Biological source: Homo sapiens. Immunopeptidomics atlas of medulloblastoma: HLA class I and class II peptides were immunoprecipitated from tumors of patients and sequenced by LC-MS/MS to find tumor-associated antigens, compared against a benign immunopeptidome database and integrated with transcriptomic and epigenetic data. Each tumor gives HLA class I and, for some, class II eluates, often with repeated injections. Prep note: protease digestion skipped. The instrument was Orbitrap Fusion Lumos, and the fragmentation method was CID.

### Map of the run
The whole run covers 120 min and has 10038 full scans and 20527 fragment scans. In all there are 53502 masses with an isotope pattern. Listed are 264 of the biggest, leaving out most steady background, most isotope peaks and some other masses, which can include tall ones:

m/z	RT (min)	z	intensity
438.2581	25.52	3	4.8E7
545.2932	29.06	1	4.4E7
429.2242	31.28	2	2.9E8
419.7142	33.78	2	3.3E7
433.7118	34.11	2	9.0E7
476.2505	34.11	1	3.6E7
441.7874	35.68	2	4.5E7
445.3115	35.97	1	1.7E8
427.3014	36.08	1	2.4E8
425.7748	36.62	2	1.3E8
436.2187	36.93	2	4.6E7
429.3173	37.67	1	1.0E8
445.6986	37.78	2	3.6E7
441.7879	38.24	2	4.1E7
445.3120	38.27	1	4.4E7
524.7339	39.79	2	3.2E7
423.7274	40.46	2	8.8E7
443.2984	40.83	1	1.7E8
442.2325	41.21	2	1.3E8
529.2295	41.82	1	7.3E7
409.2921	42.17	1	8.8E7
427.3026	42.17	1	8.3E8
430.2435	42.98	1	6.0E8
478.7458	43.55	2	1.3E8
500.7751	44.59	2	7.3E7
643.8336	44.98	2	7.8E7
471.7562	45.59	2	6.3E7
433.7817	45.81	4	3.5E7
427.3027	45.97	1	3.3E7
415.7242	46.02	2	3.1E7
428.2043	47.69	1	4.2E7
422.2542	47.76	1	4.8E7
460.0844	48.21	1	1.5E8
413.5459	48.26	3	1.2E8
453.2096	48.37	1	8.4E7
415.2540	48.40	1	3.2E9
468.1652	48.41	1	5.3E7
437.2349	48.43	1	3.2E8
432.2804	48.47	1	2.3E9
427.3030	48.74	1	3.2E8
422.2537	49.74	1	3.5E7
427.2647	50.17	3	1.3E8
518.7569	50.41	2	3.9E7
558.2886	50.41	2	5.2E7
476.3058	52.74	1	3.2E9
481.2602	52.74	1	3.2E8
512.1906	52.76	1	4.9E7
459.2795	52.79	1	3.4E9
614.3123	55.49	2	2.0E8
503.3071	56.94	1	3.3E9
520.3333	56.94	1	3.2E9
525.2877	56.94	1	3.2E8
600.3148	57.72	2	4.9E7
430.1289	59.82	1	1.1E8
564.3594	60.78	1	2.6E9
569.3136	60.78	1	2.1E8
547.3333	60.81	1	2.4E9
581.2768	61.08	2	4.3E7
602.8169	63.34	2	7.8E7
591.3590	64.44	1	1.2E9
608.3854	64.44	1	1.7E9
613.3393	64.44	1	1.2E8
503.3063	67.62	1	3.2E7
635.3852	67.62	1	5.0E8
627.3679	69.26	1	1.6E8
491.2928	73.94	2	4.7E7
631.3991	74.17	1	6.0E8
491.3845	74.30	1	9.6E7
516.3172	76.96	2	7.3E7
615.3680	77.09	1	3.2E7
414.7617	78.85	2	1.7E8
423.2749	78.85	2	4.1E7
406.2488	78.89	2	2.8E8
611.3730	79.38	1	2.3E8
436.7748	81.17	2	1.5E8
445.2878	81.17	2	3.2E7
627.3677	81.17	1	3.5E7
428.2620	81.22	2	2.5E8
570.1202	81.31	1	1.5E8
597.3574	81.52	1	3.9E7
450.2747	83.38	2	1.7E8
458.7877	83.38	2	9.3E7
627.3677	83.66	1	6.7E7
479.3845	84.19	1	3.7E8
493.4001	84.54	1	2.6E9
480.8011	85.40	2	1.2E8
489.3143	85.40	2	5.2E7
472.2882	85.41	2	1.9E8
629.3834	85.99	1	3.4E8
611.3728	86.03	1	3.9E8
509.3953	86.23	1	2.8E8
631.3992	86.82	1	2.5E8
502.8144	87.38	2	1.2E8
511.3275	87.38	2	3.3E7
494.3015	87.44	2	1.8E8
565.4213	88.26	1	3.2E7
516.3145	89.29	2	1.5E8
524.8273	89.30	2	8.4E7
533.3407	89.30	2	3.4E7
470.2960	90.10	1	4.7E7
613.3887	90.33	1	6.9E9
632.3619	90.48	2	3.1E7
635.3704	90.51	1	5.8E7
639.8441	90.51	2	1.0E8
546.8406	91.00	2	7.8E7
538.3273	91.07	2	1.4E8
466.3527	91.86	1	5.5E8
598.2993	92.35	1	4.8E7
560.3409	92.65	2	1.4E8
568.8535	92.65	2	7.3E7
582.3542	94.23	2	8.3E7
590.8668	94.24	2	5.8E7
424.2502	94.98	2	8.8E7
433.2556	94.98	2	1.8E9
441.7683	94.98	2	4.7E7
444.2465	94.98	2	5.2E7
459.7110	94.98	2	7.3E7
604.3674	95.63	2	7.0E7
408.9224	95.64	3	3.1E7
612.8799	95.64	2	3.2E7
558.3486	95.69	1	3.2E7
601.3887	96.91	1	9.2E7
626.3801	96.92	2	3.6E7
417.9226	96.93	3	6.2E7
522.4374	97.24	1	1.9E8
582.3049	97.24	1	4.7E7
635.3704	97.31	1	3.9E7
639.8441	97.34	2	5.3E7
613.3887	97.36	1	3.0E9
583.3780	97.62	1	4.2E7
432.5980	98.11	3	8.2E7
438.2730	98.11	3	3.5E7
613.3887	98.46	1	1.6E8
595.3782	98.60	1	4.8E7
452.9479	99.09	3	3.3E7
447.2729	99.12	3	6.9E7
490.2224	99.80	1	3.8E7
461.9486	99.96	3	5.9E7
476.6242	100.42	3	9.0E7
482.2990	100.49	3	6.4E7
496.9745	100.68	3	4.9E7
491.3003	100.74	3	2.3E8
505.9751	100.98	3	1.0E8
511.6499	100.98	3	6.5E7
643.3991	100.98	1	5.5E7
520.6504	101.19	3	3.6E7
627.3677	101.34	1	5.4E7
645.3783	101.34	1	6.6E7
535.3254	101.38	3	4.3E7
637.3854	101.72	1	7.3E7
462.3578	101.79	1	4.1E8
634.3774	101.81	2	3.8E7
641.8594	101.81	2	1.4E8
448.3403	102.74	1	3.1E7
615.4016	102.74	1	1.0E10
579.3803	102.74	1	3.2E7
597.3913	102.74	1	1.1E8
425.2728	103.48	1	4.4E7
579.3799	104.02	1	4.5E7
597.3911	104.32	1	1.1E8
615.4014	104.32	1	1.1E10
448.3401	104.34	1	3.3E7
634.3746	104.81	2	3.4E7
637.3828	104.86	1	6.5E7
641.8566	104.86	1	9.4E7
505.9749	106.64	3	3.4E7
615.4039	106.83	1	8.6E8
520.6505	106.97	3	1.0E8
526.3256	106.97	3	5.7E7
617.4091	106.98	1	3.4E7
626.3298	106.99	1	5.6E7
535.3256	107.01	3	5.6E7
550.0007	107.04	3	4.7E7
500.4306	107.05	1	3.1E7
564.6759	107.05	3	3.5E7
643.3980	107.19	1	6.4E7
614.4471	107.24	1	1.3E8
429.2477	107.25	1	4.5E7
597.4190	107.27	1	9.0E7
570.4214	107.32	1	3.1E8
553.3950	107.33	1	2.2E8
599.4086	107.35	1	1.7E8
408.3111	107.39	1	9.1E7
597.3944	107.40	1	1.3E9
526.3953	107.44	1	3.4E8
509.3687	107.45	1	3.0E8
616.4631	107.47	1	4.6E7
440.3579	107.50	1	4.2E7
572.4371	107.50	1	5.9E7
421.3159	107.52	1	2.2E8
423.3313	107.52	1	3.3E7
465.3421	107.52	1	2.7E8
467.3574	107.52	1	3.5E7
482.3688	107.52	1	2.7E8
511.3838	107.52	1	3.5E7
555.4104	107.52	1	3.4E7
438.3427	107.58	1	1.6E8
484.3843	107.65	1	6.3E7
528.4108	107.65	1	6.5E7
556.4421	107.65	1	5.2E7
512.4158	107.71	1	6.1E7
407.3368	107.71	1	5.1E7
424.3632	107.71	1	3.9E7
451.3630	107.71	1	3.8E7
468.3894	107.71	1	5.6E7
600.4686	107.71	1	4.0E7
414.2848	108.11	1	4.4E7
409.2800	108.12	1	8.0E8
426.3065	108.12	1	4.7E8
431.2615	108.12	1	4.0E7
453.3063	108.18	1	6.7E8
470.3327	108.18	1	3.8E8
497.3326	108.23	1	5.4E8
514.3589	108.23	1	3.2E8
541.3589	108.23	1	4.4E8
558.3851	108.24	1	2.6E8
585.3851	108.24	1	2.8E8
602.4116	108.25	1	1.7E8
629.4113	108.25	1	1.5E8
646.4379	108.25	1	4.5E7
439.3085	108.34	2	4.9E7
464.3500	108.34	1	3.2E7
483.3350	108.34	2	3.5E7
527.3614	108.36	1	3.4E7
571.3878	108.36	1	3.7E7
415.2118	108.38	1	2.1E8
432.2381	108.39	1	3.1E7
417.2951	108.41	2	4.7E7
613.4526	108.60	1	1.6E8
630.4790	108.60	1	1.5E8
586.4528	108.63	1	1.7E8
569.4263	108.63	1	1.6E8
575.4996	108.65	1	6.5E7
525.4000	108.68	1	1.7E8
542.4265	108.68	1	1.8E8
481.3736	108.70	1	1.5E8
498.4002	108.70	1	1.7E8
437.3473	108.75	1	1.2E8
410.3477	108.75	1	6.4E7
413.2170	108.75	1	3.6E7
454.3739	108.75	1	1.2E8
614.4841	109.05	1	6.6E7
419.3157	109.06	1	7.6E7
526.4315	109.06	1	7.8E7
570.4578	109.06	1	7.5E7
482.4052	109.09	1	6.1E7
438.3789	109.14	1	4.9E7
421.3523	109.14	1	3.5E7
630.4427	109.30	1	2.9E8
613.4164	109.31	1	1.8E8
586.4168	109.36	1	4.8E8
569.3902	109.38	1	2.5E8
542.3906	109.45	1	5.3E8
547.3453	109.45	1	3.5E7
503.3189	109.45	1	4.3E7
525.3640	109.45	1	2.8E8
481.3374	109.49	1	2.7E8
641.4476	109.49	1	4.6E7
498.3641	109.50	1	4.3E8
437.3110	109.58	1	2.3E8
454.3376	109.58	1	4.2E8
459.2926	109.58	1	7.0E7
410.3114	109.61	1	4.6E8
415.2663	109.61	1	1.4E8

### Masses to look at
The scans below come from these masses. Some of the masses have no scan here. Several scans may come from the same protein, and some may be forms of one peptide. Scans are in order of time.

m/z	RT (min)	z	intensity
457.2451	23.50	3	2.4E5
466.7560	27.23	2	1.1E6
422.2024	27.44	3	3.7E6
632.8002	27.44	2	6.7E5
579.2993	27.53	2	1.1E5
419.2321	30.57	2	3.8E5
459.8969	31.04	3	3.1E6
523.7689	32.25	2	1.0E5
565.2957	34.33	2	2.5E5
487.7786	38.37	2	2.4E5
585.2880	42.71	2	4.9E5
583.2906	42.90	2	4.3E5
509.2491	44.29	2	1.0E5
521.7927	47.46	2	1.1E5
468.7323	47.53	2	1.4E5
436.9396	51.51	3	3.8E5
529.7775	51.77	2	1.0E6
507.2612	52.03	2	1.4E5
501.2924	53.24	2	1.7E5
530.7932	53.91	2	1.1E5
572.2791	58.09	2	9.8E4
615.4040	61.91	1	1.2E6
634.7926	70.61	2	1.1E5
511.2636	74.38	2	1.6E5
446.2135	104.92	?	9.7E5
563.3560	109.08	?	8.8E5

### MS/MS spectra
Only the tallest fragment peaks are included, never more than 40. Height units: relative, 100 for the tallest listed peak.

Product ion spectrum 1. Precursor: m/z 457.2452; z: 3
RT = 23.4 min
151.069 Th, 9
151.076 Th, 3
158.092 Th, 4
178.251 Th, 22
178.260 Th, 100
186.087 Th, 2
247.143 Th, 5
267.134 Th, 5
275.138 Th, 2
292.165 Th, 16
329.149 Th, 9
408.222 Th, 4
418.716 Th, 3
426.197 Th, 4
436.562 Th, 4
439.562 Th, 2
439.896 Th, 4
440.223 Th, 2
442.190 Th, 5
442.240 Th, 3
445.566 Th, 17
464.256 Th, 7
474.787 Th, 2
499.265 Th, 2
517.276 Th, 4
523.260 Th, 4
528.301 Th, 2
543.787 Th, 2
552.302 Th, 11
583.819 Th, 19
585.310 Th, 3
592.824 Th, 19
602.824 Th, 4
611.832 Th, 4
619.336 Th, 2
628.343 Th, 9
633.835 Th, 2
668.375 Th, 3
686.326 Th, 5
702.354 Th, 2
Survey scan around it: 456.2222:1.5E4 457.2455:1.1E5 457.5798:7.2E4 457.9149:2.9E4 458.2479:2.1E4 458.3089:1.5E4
First choice: NAEKPKNAIHTF - near certain
Protein: Catalase (CAT, P04040)
Ions assigned: a2 at 158.092, b2 at 186.087, y2 at 267.134, b8-NH3++ at 418.716, b4-NH3 at 426.197, y8++ at 464.256, y4-H2O at 499.265, y4 at 517.276, y9++ at 528.301, b10-NH3++ at 543.787, b10++ at 552.302, y10-H2O++ at 583.819, y10++ at 592.824, b11++ at 602.824, y11-H2O++ at 619.336, y11++ at 628.343, b6 at 668.375, y6 at 702.354

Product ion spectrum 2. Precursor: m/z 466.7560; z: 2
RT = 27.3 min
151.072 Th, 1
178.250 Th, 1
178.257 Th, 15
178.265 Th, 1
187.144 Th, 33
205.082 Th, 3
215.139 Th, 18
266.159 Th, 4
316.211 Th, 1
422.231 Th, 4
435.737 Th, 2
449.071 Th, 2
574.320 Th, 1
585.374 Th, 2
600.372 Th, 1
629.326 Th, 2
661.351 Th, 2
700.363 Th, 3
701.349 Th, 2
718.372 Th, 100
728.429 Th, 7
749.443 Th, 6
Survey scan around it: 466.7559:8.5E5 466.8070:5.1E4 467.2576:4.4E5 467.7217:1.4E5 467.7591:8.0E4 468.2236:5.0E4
First choice: TIGSKLQDA - near certain
Protein: Protein S100-A6 (S100A6, P06703)
Ions assigned: a2 at 187.144, y2 at 205.082, b2 at 215.139, b8++ at 422.231, y5 at 574.320, b6 at 600.372, y6 at 661.351, y7-H2O at 700.363, y7-NH3 at 701.349, y7 at 718.372, b7 at 728.429

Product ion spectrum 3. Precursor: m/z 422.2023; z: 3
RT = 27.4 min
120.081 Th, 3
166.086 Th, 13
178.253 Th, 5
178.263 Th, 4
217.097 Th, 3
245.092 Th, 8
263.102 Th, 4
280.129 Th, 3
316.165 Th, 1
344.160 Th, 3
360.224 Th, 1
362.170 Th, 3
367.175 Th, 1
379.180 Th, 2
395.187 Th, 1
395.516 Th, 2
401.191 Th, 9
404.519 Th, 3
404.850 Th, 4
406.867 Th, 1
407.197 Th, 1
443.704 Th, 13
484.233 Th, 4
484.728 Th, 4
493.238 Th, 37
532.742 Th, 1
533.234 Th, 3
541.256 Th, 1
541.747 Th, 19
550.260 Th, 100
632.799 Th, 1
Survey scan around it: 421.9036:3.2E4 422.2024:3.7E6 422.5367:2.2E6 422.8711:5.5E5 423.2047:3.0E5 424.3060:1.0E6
First choice: DRNKDQEVNF - very likely
Protein: Protein S100-A6 (S100A6, P06703)
Ions assigned: immonium F at 120.081, y1 at 166.086, y2-NH3 at 263.102, y2 at 280.129, y3-NH3 at 362.170, b6++ at 379.180, b7++ at 443.704, b8-H2O++ at 484.233, b8-NH3++ at 484.728, b8++ at 493.238, b9-H2O++ at 541.256, b9-NH3++ at 541.747, b9++ at 550.260, precursor++ at 632.799

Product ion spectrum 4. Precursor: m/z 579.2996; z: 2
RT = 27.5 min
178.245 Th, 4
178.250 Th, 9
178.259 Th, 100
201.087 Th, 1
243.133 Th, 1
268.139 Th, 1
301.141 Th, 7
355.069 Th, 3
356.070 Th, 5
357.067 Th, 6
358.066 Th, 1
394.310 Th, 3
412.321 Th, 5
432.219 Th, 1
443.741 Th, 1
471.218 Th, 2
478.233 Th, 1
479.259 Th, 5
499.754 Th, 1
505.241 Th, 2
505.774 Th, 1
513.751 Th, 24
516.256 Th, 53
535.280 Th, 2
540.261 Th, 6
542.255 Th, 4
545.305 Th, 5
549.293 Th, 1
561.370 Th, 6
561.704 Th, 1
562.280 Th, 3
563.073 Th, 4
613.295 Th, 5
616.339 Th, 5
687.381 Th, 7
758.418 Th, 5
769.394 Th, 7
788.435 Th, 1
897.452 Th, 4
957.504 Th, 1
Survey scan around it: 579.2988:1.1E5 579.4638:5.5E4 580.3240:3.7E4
First choice: AEAQAAARQEL - near certain
Protein: Selenoprotein N (SELENON, Q9NZV5)
Ions assigned: b2 at 201.087, y2-H2O at 243.133, y8++ at 443.741, b5 at 471.218, y9++ at 479.259, b10-NH3++ at 505.241, b10++ at 513.751, b6 at 542.255, y4 at 545.305, b7 at 613.295, y5 at 616.339, y6 at 687.381, y7 at 758.418, b8 at 769.394, b9 at 897.452, y9 at 957.504

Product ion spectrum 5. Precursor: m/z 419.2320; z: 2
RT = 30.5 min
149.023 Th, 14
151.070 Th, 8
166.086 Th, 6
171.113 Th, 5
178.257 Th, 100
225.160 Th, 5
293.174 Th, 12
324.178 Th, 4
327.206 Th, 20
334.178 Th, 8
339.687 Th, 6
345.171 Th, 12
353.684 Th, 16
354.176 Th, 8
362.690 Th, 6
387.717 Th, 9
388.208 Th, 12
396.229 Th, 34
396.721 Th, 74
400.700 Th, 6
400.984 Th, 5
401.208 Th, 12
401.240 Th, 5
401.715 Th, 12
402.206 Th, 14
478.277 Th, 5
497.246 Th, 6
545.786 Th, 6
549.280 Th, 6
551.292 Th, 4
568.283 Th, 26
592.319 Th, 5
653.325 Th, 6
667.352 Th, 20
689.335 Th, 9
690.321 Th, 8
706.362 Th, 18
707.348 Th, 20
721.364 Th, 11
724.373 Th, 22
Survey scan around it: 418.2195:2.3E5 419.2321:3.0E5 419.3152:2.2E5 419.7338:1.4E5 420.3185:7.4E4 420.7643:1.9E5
First choice: LGVAHNNL - near certain
Protein: Complement C4-A (C4A, P0C0L4)
Ions assigned: b2 at 171.113, y6++ at 334.178, b7-NH3++ at 345.171, b7++ at 353.684, y7-NH3++ at 354.176, y7++ at 362.690, b5 at 478.277, y4 at 497.246, y5 at 568.283, b6 at 592.319, y6 at 667.352, b7-NH3 at 689.335, b7 at 706.362, y7-NH3 at 707.348, y7 at 724.373

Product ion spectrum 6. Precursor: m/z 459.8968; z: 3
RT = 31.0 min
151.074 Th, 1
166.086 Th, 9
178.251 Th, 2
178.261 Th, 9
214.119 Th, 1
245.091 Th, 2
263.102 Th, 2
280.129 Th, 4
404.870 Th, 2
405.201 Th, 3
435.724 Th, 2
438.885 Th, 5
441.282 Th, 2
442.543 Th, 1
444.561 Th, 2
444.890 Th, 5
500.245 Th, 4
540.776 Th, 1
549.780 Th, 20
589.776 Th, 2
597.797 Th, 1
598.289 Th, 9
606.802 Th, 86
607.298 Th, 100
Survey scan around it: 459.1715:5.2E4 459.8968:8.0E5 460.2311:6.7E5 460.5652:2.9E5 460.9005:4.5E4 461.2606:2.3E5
Relative to scan 3, the neutral mass is about 113.08 Da heavier. Shared peaks include scan 3's y1 and y2. Moved by the same mass, divided by the ion's charge: that scan's b6++ to 435.724 (b7++ here), b7++ to 500.245 (b8++ here), b8++ to 549.780 (b9++ here), b9++ to 606.802 (b10++ here).
First choice: LDRNKDQEVNF - very likely
Protein: Protein S100-A6 (S100A6, P06703)
Ions assigned: y1 at 166.086, internal VN at 214.119, y2-NH3 at 263.102, y2 at 280.129, b7++ at 435.724, b8++ at 500.245, b9-H2O++ at 540.776, b9++ at 549.780, b10-H2O++ at 597.797, b10-NH3++ at 598.289, b10++ at 606.802, b10++ 13C at 607.298

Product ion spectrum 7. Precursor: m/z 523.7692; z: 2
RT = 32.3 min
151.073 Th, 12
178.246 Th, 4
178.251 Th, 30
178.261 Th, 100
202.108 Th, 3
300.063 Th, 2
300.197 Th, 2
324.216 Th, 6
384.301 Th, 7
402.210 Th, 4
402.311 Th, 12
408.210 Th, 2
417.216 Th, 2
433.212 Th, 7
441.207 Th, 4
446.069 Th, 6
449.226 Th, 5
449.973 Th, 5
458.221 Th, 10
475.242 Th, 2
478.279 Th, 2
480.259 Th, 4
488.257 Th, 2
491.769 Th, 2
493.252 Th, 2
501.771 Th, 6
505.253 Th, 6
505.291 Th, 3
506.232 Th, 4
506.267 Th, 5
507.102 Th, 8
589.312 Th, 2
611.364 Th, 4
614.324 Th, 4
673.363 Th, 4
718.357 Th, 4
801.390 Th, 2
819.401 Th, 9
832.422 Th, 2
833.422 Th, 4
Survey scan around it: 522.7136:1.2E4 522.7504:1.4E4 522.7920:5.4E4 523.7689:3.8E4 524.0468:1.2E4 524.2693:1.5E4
First choice: INTERPGM[+15.9949]L - very likely
Protein: Acyl-CoA-binding protein (DBI, P07108)
Ions assigned: y4 at 433.212, b4 at 458.221, precursor-CH4SO++ at 491.769, y5 at 589.312, b5 at 614.324, y6 at 718.357, y7-H2O at 801.390, y7 at 819.401

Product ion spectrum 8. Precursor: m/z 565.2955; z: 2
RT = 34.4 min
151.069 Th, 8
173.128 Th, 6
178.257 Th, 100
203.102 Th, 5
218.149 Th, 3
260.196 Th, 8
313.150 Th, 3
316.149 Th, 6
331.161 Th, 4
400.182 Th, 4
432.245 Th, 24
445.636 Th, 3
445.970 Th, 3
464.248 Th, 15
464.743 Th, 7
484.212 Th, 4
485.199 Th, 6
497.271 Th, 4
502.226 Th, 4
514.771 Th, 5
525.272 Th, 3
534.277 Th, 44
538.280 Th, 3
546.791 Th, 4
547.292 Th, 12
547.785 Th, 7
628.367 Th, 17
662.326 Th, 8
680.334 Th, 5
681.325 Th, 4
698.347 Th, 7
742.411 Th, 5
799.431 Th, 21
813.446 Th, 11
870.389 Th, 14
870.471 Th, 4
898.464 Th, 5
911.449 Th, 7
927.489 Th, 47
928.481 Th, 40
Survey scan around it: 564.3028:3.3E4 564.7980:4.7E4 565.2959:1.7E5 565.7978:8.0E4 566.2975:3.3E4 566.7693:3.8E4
First choice: TTGAGNPVGDKL - near certain
Protein: Catalase (CAT, P04040)
Ions assigned: b2 at 203.102, y2 at 260.196, b4-H2O at 313.150, b4 at 331.161, y4 at 432.245, y10++ at 464.248, b6-H2O at 484.212, b6-NH3 at 485.199, internal PVGDK at 497.271, b6 at 502.226, y11++ at 514.771, y6 at 628.367, b8-H2O at 680.334, b8-NH3 at 681.325, b8 at 698.347, y7 at 742.411, y8 at 799.431, b10 at 870.389, y9 at 870.471, y10 at 927.489

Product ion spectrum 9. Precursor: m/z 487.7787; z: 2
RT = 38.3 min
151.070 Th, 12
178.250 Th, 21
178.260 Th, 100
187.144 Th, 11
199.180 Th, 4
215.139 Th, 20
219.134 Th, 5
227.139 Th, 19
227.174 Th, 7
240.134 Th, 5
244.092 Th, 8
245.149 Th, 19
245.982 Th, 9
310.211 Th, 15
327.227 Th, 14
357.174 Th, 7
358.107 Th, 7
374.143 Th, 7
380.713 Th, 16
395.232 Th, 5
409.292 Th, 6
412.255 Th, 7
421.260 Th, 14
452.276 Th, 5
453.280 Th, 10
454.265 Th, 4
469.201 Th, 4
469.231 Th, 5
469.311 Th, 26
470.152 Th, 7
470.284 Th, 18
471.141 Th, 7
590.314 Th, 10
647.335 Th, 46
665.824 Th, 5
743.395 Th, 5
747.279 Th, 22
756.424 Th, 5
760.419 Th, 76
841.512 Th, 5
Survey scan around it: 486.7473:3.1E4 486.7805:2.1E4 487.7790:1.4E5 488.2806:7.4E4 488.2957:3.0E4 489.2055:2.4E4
First choice: LTIGSKLQD - near certain
Protein: Protein S100-A6 (S100A6, P06703)
Ions assigned: a2 at 187.144, b2 at 215.139, y2-H2O at 244.092, b3-H2O at 310.211, y3-H2O at 357.174, y7++ at 380.713, b8-H2O++ at 412.255, b8++ at 421.260, b5-H2O at 454.265, y5 at 590.314, y6 at 647.335, y7-NH3 at 743.395, y7 at 760.419, b8 at 841.512

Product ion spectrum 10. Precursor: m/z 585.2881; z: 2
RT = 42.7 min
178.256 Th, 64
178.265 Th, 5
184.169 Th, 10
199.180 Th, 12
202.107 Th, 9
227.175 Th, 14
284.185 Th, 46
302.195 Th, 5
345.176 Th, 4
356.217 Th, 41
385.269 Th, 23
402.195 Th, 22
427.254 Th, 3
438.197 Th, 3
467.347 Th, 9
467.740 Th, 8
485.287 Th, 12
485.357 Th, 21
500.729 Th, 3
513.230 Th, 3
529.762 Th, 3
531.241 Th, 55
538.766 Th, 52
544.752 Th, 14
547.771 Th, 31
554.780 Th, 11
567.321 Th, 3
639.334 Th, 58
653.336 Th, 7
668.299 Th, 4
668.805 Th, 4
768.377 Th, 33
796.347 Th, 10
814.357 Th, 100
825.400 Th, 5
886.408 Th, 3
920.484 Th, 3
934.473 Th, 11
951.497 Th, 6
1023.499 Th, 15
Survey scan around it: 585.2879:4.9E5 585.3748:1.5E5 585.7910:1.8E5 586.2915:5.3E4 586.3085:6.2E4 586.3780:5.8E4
First choice: IIEPGEEGPTAG - near certain
Protein: Advanced glycosylation end product-specific receptor (AGER, Q15109)
Ions assigned: a2 at 199.180, b2 at 227.175, y4 at 345.176, b3 at 356.217, y5 at 402.195, y6-H2O at 513.230, y6 at 531.241, b6 at 639.334, b7 at 768.377, y9-H2O at 796.347, y9 at 814.357, b8 at 825.400, b10 at 1023.499

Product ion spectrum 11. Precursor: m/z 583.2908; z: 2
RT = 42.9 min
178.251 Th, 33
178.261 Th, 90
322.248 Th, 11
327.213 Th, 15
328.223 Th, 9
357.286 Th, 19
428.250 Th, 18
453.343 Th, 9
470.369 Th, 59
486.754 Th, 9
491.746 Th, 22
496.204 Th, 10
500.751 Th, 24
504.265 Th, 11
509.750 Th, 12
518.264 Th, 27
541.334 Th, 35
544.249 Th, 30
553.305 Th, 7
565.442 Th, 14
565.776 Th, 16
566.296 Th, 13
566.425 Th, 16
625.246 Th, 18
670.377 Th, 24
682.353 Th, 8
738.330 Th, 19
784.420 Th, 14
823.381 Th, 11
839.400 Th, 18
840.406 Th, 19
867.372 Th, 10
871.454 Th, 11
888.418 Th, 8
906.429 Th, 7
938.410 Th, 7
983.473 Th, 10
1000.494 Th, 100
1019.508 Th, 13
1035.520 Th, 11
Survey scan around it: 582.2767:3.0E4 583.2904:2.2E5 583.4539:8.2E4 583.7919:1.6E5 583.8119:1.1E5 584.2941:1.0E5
First choice: KVAELENSEF - near certain
Protein: Lymphocyte function-associated antigen 3 (CD58, P19256)
Ions assigned: b4 at 428.250, b9-H2O++ at 491.746, y4 at 496.204, b9++ at 500.751, b5 at 541.334, y5 at 625.246, b6 at 670.377, y6 at 738.330, b7 at 784.420, y7 at 867.372, b8 at 871.454, y8 at 938.410, b9-NH3 at 983.473, b9 at 1000.494

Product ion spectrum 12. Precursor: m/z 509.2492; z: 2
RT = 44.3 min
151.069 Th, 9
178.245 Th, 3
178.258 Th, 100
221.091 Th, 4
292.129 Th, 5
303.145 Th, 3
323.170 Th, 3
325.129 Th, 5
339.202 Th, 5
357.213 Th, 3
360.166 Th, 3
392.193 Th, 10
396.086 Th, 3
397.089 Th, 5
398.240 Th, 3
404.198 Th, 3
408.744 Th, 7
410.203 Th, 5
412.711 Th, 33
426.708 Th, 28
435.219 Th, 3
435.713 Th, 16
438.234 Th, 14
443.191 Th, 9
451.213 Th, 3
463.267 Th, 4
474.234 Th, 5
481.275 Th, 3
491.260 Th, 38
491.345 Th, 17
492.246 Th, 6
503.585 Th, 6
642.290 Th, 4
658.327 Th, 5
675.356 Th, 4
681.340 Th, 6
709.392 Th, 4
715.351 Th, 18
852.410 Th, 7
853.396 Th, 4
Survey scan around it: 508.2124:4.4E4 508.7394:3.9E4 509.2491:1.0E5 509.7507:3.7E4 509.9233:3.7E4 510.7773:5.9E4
First choice: [-17.0265]-QINRYGHF - very likely
Protein: Transmembrane glycoprotein NMB (GPNMB, Q14956)
Ions assigned: y2 at 303.145, y3 at 360.166, b7++ at 426.708, b5 at 658.327, b6 at 715.351, b7 at 852.410

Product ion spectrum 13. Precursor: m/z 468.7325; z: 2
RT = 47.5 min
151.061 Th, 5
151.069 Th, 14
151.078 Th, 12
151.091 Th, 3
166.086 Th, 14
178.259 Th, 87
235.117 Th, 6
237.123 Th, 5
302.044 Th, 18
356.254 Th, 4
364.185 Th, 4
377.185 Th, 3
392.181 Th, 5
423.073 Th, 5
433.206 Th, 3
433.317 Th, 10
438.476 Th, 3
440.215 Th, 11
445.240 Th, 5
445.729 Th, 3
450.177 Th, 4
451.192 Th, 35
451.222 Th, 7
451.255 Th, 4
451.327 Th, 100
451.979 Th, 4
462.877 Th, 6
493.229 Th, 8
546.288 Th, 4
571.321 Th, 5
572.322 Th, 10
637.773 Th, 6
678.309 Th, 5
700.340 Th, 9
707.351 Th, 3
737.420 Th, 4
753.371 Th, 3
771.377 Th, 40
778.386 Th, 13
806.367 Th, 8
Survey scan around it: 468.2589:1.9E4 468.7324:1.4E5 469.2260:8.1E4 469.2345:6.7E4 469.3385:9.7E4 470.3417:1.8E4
First choice: SAAVHSFAF - near certain
Protein: Transducin beta-like protein 2 (TBL2, Q9Y4P3)
Ions assigned: y1 at 166.086, y2 at 237.123, b8-H2O++ at 377.185, b7 at 700.340, y6 at 707.351, b8-H2O at 753.371, b8 at 771.377, y7 at 778.386

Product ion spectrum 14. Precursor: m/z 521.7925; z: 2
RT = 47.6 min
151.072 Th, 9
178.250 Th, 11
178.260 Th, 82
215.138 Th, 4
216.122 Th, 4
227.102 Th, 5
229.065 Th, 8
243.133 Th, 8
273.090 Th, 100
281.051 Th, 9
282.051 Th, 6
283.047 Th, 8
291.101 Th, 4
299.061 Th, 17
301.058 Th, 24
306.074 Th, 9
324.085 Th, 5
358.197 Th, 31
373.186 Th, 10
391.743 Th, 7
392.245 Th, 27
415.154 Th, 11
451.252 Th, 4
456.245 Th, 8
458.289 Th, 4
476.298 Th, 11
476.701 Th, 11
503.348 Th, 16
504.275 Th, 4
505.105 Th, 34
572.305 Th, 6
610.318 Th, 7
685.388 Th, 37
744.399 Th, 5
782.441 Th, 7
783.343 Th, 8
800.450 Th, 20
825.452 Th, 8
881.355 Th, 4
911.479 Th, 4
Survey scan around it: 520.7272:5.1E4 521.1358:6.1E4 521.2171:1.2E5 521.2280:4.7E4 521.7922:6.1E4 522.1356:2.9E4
First choice: LESNKIPEL - near certain
Protein: Prosaposin (PSAP, P07602)
Ions assigned: a2 at 215.138, b2 at 243.133, y3 at 358.197, b8++ at 456.245, b5 at 572.305, b6 at 685.388, b7 at 782.441, y7 at 800.450, b8 at 911.479

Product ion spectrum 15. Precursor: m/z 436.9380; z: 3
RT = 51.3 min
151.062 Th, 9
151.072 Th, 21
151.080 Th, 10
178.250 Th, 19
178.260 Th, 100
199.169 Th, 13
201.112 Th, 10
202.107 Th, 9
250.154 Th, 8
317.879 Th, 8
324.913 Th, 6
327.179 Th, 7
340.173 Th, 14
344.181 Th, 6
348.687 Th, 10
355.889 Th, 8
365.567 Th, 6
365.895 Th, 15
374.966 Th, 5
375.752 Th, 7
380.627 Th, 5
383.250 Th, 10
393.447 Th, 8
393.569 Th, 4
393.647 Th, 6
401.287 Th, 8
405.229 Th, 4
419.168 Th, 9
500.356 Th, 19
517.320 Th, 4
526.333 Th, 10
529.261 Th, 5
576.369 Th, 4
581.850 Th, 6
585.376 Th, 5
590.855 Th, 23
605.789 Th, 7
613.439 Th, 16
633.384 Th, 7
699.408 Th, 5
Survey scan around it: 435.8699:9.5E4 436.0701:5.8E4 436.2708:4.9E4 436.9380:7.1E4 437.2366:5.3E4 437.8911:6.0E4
First choice: KESTLHLVLRL - near certain
Protein: Ubiquitin-ribosomal protein eL40 fusion protein (UBA52, P62987) (or a close relative)
Ions assigned: b6-NH3++ at 340.173, b6++ at 348.687, y6++ at 375.752, y3 at 401.287, b7++ at 405.229, y4 at 500.356, y9++ at 526.333, y10-H2O++ at 581.850, y10++ at 590.855, y5 at 613.439

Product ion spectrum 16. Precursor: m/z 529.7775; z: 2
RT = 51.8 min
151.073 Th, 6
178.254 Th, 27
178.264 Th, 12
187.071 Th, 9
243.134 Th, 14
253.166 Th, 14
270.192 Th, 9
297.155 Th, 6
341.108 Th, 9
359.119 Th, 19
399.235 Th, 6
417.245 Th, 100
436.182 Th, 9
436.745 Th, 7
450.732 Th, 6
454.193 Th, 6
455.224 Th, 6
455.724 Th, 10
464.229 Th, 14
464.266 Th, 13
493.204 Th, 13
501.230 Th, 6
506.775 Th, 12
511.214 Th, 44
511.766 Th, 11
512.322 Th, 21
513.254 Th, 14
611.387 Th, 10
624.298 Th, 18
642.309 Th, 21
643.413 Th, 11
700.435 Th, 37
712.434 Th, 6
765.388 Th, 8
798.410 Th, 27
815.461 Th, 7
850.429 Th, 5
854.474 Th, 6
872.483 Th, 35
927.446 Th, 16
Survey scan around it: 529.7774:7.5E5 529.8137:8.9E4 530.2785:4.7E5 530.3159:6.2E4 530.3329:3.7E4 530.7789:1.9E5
First choice: GEGDGIIREL - near certain
Protein: Aldehyde oxidase (AOX1, Q06278)
Ions assigned: b2 at 187.071, y2-H2O at 243.134, internal IR at 270.192, b4-H2O at 341.108, b4 at 359.119, y3-H2O at 399.235, y3 at 417.245, y8++ at 436.745, b9-H2O++ at 455.224, b9++ at 464.229, b6-H2O at 511.214, y4-H2O at 512.322, b7-H2O at 624.298, b7 at 642.309, y5 at 643.413, y6 at 700.435, b8 at 798.410, y7 at 815.461, y8-H2O at 854.474, y8 at 872.483, b9 at 927.446

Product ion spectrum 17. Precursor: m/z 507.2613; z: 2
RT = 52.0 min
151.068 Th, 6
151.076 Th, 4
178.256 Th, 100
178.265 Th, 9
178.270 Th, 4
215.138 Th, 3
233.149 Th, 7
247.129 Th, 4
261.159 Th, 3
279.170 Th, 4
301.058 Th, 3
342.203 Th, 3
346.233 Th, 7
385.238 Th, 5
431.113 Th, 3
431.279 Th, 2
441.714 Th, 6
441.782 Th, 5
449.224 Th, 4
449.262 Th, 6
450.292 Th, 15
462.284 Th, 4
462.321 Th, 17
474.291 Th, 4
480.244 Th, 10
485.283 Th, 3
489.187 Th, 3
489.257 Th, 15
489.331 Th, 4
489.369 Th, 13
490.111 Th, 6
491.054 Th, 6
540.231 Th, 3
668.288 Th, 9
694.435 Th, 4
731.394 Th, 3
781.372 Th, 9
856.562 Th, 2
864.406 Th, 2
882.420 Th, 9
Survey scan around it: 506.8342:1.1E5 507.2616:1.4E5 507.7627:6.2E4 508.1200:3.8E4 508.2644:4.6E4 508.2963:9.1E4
First choice: YTTSSQLTL - near certain
Protein: Immunoglobulin alpha-2 heavy chain (P0DOX2) (or a close relative)
Ions assigned: y2-H2O at 215.138, y2 at 233.149, y3 at 346.233, y4 at 474.291, b5 at 540.231, b6 at 668.288, y7-H2O at 731.394, b7 at 781.372, b8-H2O at 864.406, b8 at 882.420

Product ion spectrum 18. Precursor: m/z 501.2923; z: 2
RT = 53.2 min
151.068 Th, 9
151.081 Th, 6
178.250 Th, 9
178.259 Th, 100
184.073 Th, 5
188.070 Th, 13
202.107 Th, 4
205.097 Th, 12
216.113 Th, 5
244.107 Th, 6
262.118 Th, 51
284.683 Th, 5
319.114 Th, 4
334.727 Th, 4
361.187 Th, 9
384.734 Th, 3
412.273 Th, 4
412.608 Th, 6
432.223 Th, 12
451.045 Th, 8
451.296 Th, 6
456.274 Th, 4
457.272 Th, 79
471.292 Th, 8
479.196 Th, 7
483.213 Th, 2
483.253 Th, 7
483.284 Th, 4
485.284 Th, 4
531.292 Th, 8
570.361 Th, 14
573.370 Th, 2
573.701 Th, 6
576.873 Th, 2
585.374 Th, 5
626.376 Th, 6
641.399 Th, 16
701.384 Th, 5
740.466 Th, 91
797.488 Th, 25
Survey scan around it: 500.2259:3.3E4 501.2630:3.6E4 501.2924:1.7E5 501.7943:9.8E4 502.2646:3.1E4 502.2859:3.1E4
First choice: KVGSVVAVGW - near certain
Protein: Sodium-dependent phosphate transporter 2 (SLC20A2, Q08357)
Ions assigned: y1 at 205.097, y2-H2O at 244.107, y2 at 262.118, y3 at 361.187, y4 at 432.223, b5 at 471.292, y5 at 531.292, b6 at 570.361, b7 at 641.399, b8 at 740.466, b9 at 797.488

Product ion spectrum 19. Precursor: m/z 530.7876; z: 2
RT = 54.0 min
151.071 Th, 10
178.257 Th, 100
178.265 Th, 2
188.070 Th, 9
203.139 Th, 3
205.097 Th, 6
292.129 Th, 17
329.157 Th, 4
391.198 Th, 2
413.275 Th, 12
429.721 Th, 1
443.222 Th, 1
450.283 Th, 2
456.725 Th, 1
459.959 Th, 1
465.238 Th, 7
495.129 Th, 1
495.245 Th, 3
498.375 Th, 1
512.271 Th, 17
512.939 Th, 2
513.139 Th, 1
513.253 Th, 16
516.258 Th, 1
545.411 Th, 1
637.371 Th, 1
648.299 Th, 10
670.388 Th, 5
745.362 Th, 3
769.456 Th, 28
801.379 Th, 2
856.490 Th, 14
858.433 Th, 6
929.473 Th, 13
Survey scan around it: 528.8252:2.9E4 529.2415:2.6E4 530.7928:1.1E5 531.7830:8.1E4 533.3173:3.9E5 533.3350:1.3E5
First choice: GFSELNPLAL - toss-up; or KDFEQPLAI - toss-up
Protein: Tudor domain-containing protein 5 (TDRD5, Q8NAT2), if the peptide is right
Ions assigned, taking the likeliest candidate: y2 at 203.139, b2 at 205.097, b3 at 292.129, y4 at 413.275, b6 at 648.299, b7 at 745.362, y7 at 769.456, y8 at 856.490, b8 at 858.433, b9 at 929.473

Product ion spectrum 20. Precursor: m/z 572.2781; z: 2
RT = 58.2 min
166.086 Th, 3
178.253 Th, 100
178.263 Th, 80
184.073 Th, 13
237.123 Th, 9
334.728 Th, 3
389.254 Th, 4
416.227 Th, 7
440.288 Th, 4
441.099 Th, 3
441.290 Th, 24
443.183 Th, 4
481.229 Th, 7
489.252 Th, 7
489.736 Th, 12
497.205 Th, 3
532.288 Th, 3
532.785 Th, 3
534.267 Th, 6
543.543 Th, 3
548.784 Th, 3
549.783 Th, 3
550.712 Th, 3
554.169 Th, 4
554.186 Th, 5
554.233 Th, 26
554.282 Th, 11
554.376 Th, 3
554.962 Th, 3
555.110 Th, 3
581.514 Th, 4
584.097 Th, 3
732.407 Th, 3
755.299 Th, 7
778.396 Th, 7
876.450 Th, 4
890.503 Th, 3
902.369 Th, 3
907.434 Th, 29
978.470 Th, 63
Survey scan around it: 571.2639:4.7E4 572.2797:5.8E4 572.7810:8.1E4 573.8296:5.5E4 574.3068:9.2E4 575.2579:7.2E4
First choice: KLFNGSMEAF - near certain
Protein: SLIT-ROBO Rho GTPase-activating protein 3 (SRGAP3, O43295)
Ions assigned: y1 at 166.086, y2 at 237.123, b3 at 389.254, b9-NH3++ at 481.229, b9++ at 489.736, y4 at 497.205, y7 at 755.299, b7 at 778.396, y8 at 902.369, b8 at 907.434, b9 at 978.470

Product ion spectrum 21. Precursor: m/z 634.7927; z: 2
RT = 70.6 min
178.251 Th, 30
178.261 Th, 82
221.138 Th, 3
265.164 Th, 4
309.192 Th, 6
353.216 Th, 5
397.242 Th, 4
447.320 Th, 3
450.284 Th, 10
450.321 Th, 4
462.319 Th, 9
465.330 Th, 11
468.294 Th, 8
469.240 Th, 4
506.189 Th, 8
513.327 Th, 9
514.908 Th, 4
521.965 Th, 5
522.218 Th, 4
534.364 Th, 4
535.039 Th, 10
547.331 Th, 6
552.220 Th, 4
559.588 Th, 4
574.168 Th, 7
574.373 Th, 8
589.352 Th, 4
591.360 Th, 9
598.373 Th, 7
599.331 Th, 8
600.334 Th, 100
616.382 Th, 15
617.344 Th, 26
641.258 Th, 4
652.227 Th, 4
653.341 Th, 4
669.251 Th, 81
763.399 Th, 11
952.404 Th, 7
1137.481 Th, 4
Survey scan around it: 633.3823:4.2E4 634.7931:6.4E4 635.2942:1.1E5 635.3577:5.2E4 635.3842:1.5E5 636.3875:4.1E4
First choice: NEFDYPSVGQL - very likely
Protein: Integrin beta-2 (ITGB2, P05107)
Ions assigned: internal PSVGQ at 469.240, b4 at 506.189, y6 at 600.334, a5 at 641.258, b5-NH3 at 652.227, b5 at 669.251, y7 at 763.399, b8 at 952.404, b10 at 1137.481

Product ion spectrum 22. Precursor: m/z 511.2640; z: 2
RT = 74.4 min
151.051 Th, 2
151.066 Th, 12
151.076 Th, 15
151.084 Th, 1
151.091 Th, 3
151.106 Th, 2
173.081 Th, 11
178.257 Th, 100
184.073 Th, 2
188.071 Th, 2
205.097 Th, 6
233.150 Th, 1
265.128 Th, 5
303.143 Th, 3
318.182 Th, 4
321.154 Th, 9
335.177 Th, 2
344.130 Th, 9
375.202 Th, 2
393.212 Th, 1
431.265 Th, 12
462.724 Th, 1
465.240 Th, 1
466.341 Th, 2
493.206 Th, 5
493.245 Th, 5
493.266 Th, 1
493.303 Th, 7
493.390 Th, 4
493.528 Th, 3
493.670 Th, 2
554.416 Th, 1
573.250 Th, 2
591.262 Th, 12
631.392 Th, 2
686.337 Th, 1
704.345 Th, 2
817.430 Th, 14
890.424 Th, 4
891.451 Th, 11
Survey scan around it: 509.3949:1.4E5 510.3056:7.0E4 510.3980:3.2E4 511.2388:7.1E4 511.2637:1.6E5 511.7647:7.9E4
First choice: SSDTTVLIW - near certain
Protein: Transducin beta-like protein 2 (TBL2, Q9Y4P3)
Ions assigned: y1 at 205.097, y2 at 318.182, y3 at 431.265, b6-H2O at 573.250, b6 at 591.262, b7-H2O at 686.337, b7 at 704.345, b8 at 817.430

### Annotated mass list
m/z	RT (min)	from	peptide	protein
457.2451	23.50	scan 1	NAEKPKNAIHTF	CAT
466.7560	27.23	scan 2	TIGSKLQDA	S100A6
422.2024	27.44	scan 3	DRNKDQEVNF	S100A6
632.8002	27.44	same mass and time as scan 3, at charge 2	DRNKDQEVNF	S100A6
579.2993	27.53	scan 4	AEAQAAARQEL	SELENON
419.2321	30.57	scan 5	LGVAHNNL	C4A
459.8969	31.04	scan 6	LDRNKDQEVNF	S100A6
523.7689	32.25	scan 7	INTERPGM[+15.9949]L	DBI
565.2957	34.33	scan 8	TTGAGNPVGDKL	CAT
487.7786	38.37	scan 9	LTIGSKLQD	S100A6
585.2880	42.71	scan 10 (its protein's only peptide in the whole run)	IIEPGEEGPTAG	AGER (rests on one peptide)
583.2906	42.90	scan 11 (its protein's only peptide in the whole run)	KVAELENSEF	CD58 (rests on one peptide)
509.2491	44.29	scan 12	[-17.0265]-QINRYGHF	GPNMB
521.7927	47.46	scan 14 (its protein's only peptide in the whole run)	LESNKIPEL	PSAP (rests on one peptide)
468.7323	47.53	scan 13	SAAVHSFAF	TBL2
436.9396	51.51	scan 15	KESTLHLVLRL	UBA52 (or a close relative)
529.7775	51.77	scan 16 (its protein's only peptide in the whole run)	GEGDGIIREL	AOX1 (rests on one peptide)
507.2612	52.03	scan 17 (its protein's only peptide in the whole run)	YTTSSQLTL	Immunoglobulin alpha-2 heavy chain (P0DOX2) (or a close relative) (rests on one peptide)
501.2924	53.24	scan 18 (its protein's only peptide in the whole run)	KVGSVVAVGW	SLC20A2 (rests on one peptide)
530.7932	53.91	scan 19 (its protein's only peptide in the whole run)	GFSELNPLAL (uncertain)	TDRD5, if the peptide is right (rests on one peptide)
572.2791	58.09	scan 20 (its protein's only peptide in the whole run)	KLFNGSMEAF	SRGAP3 (rests on one peptide)
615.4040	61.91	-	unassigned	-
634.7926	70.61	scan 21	NEFDYPSVGQL	ITGB2
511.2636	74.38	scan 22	SSDTTVLIW	TBL2
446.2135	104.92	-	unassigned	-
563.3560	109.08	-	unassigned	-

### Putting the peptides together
- Scans 1 and 8: 2 peptides of Catalase (CAT, P04040). These scans cover residues 28-39 and 501-512 of its 527 residues.
- Scans 2, 3, 6 and 9: 4 peptides of Protein S100-A6 (S100A6, P06703). These scans cover residues 42-51 and 60-70 of its 90 residues.
- Scans 13 and 22: 2 peptides of Transducin beta-like protein 2 (TBL2, Q9Y4P3). These scans cover residues 207-215 and 279-287 of its 447 residues.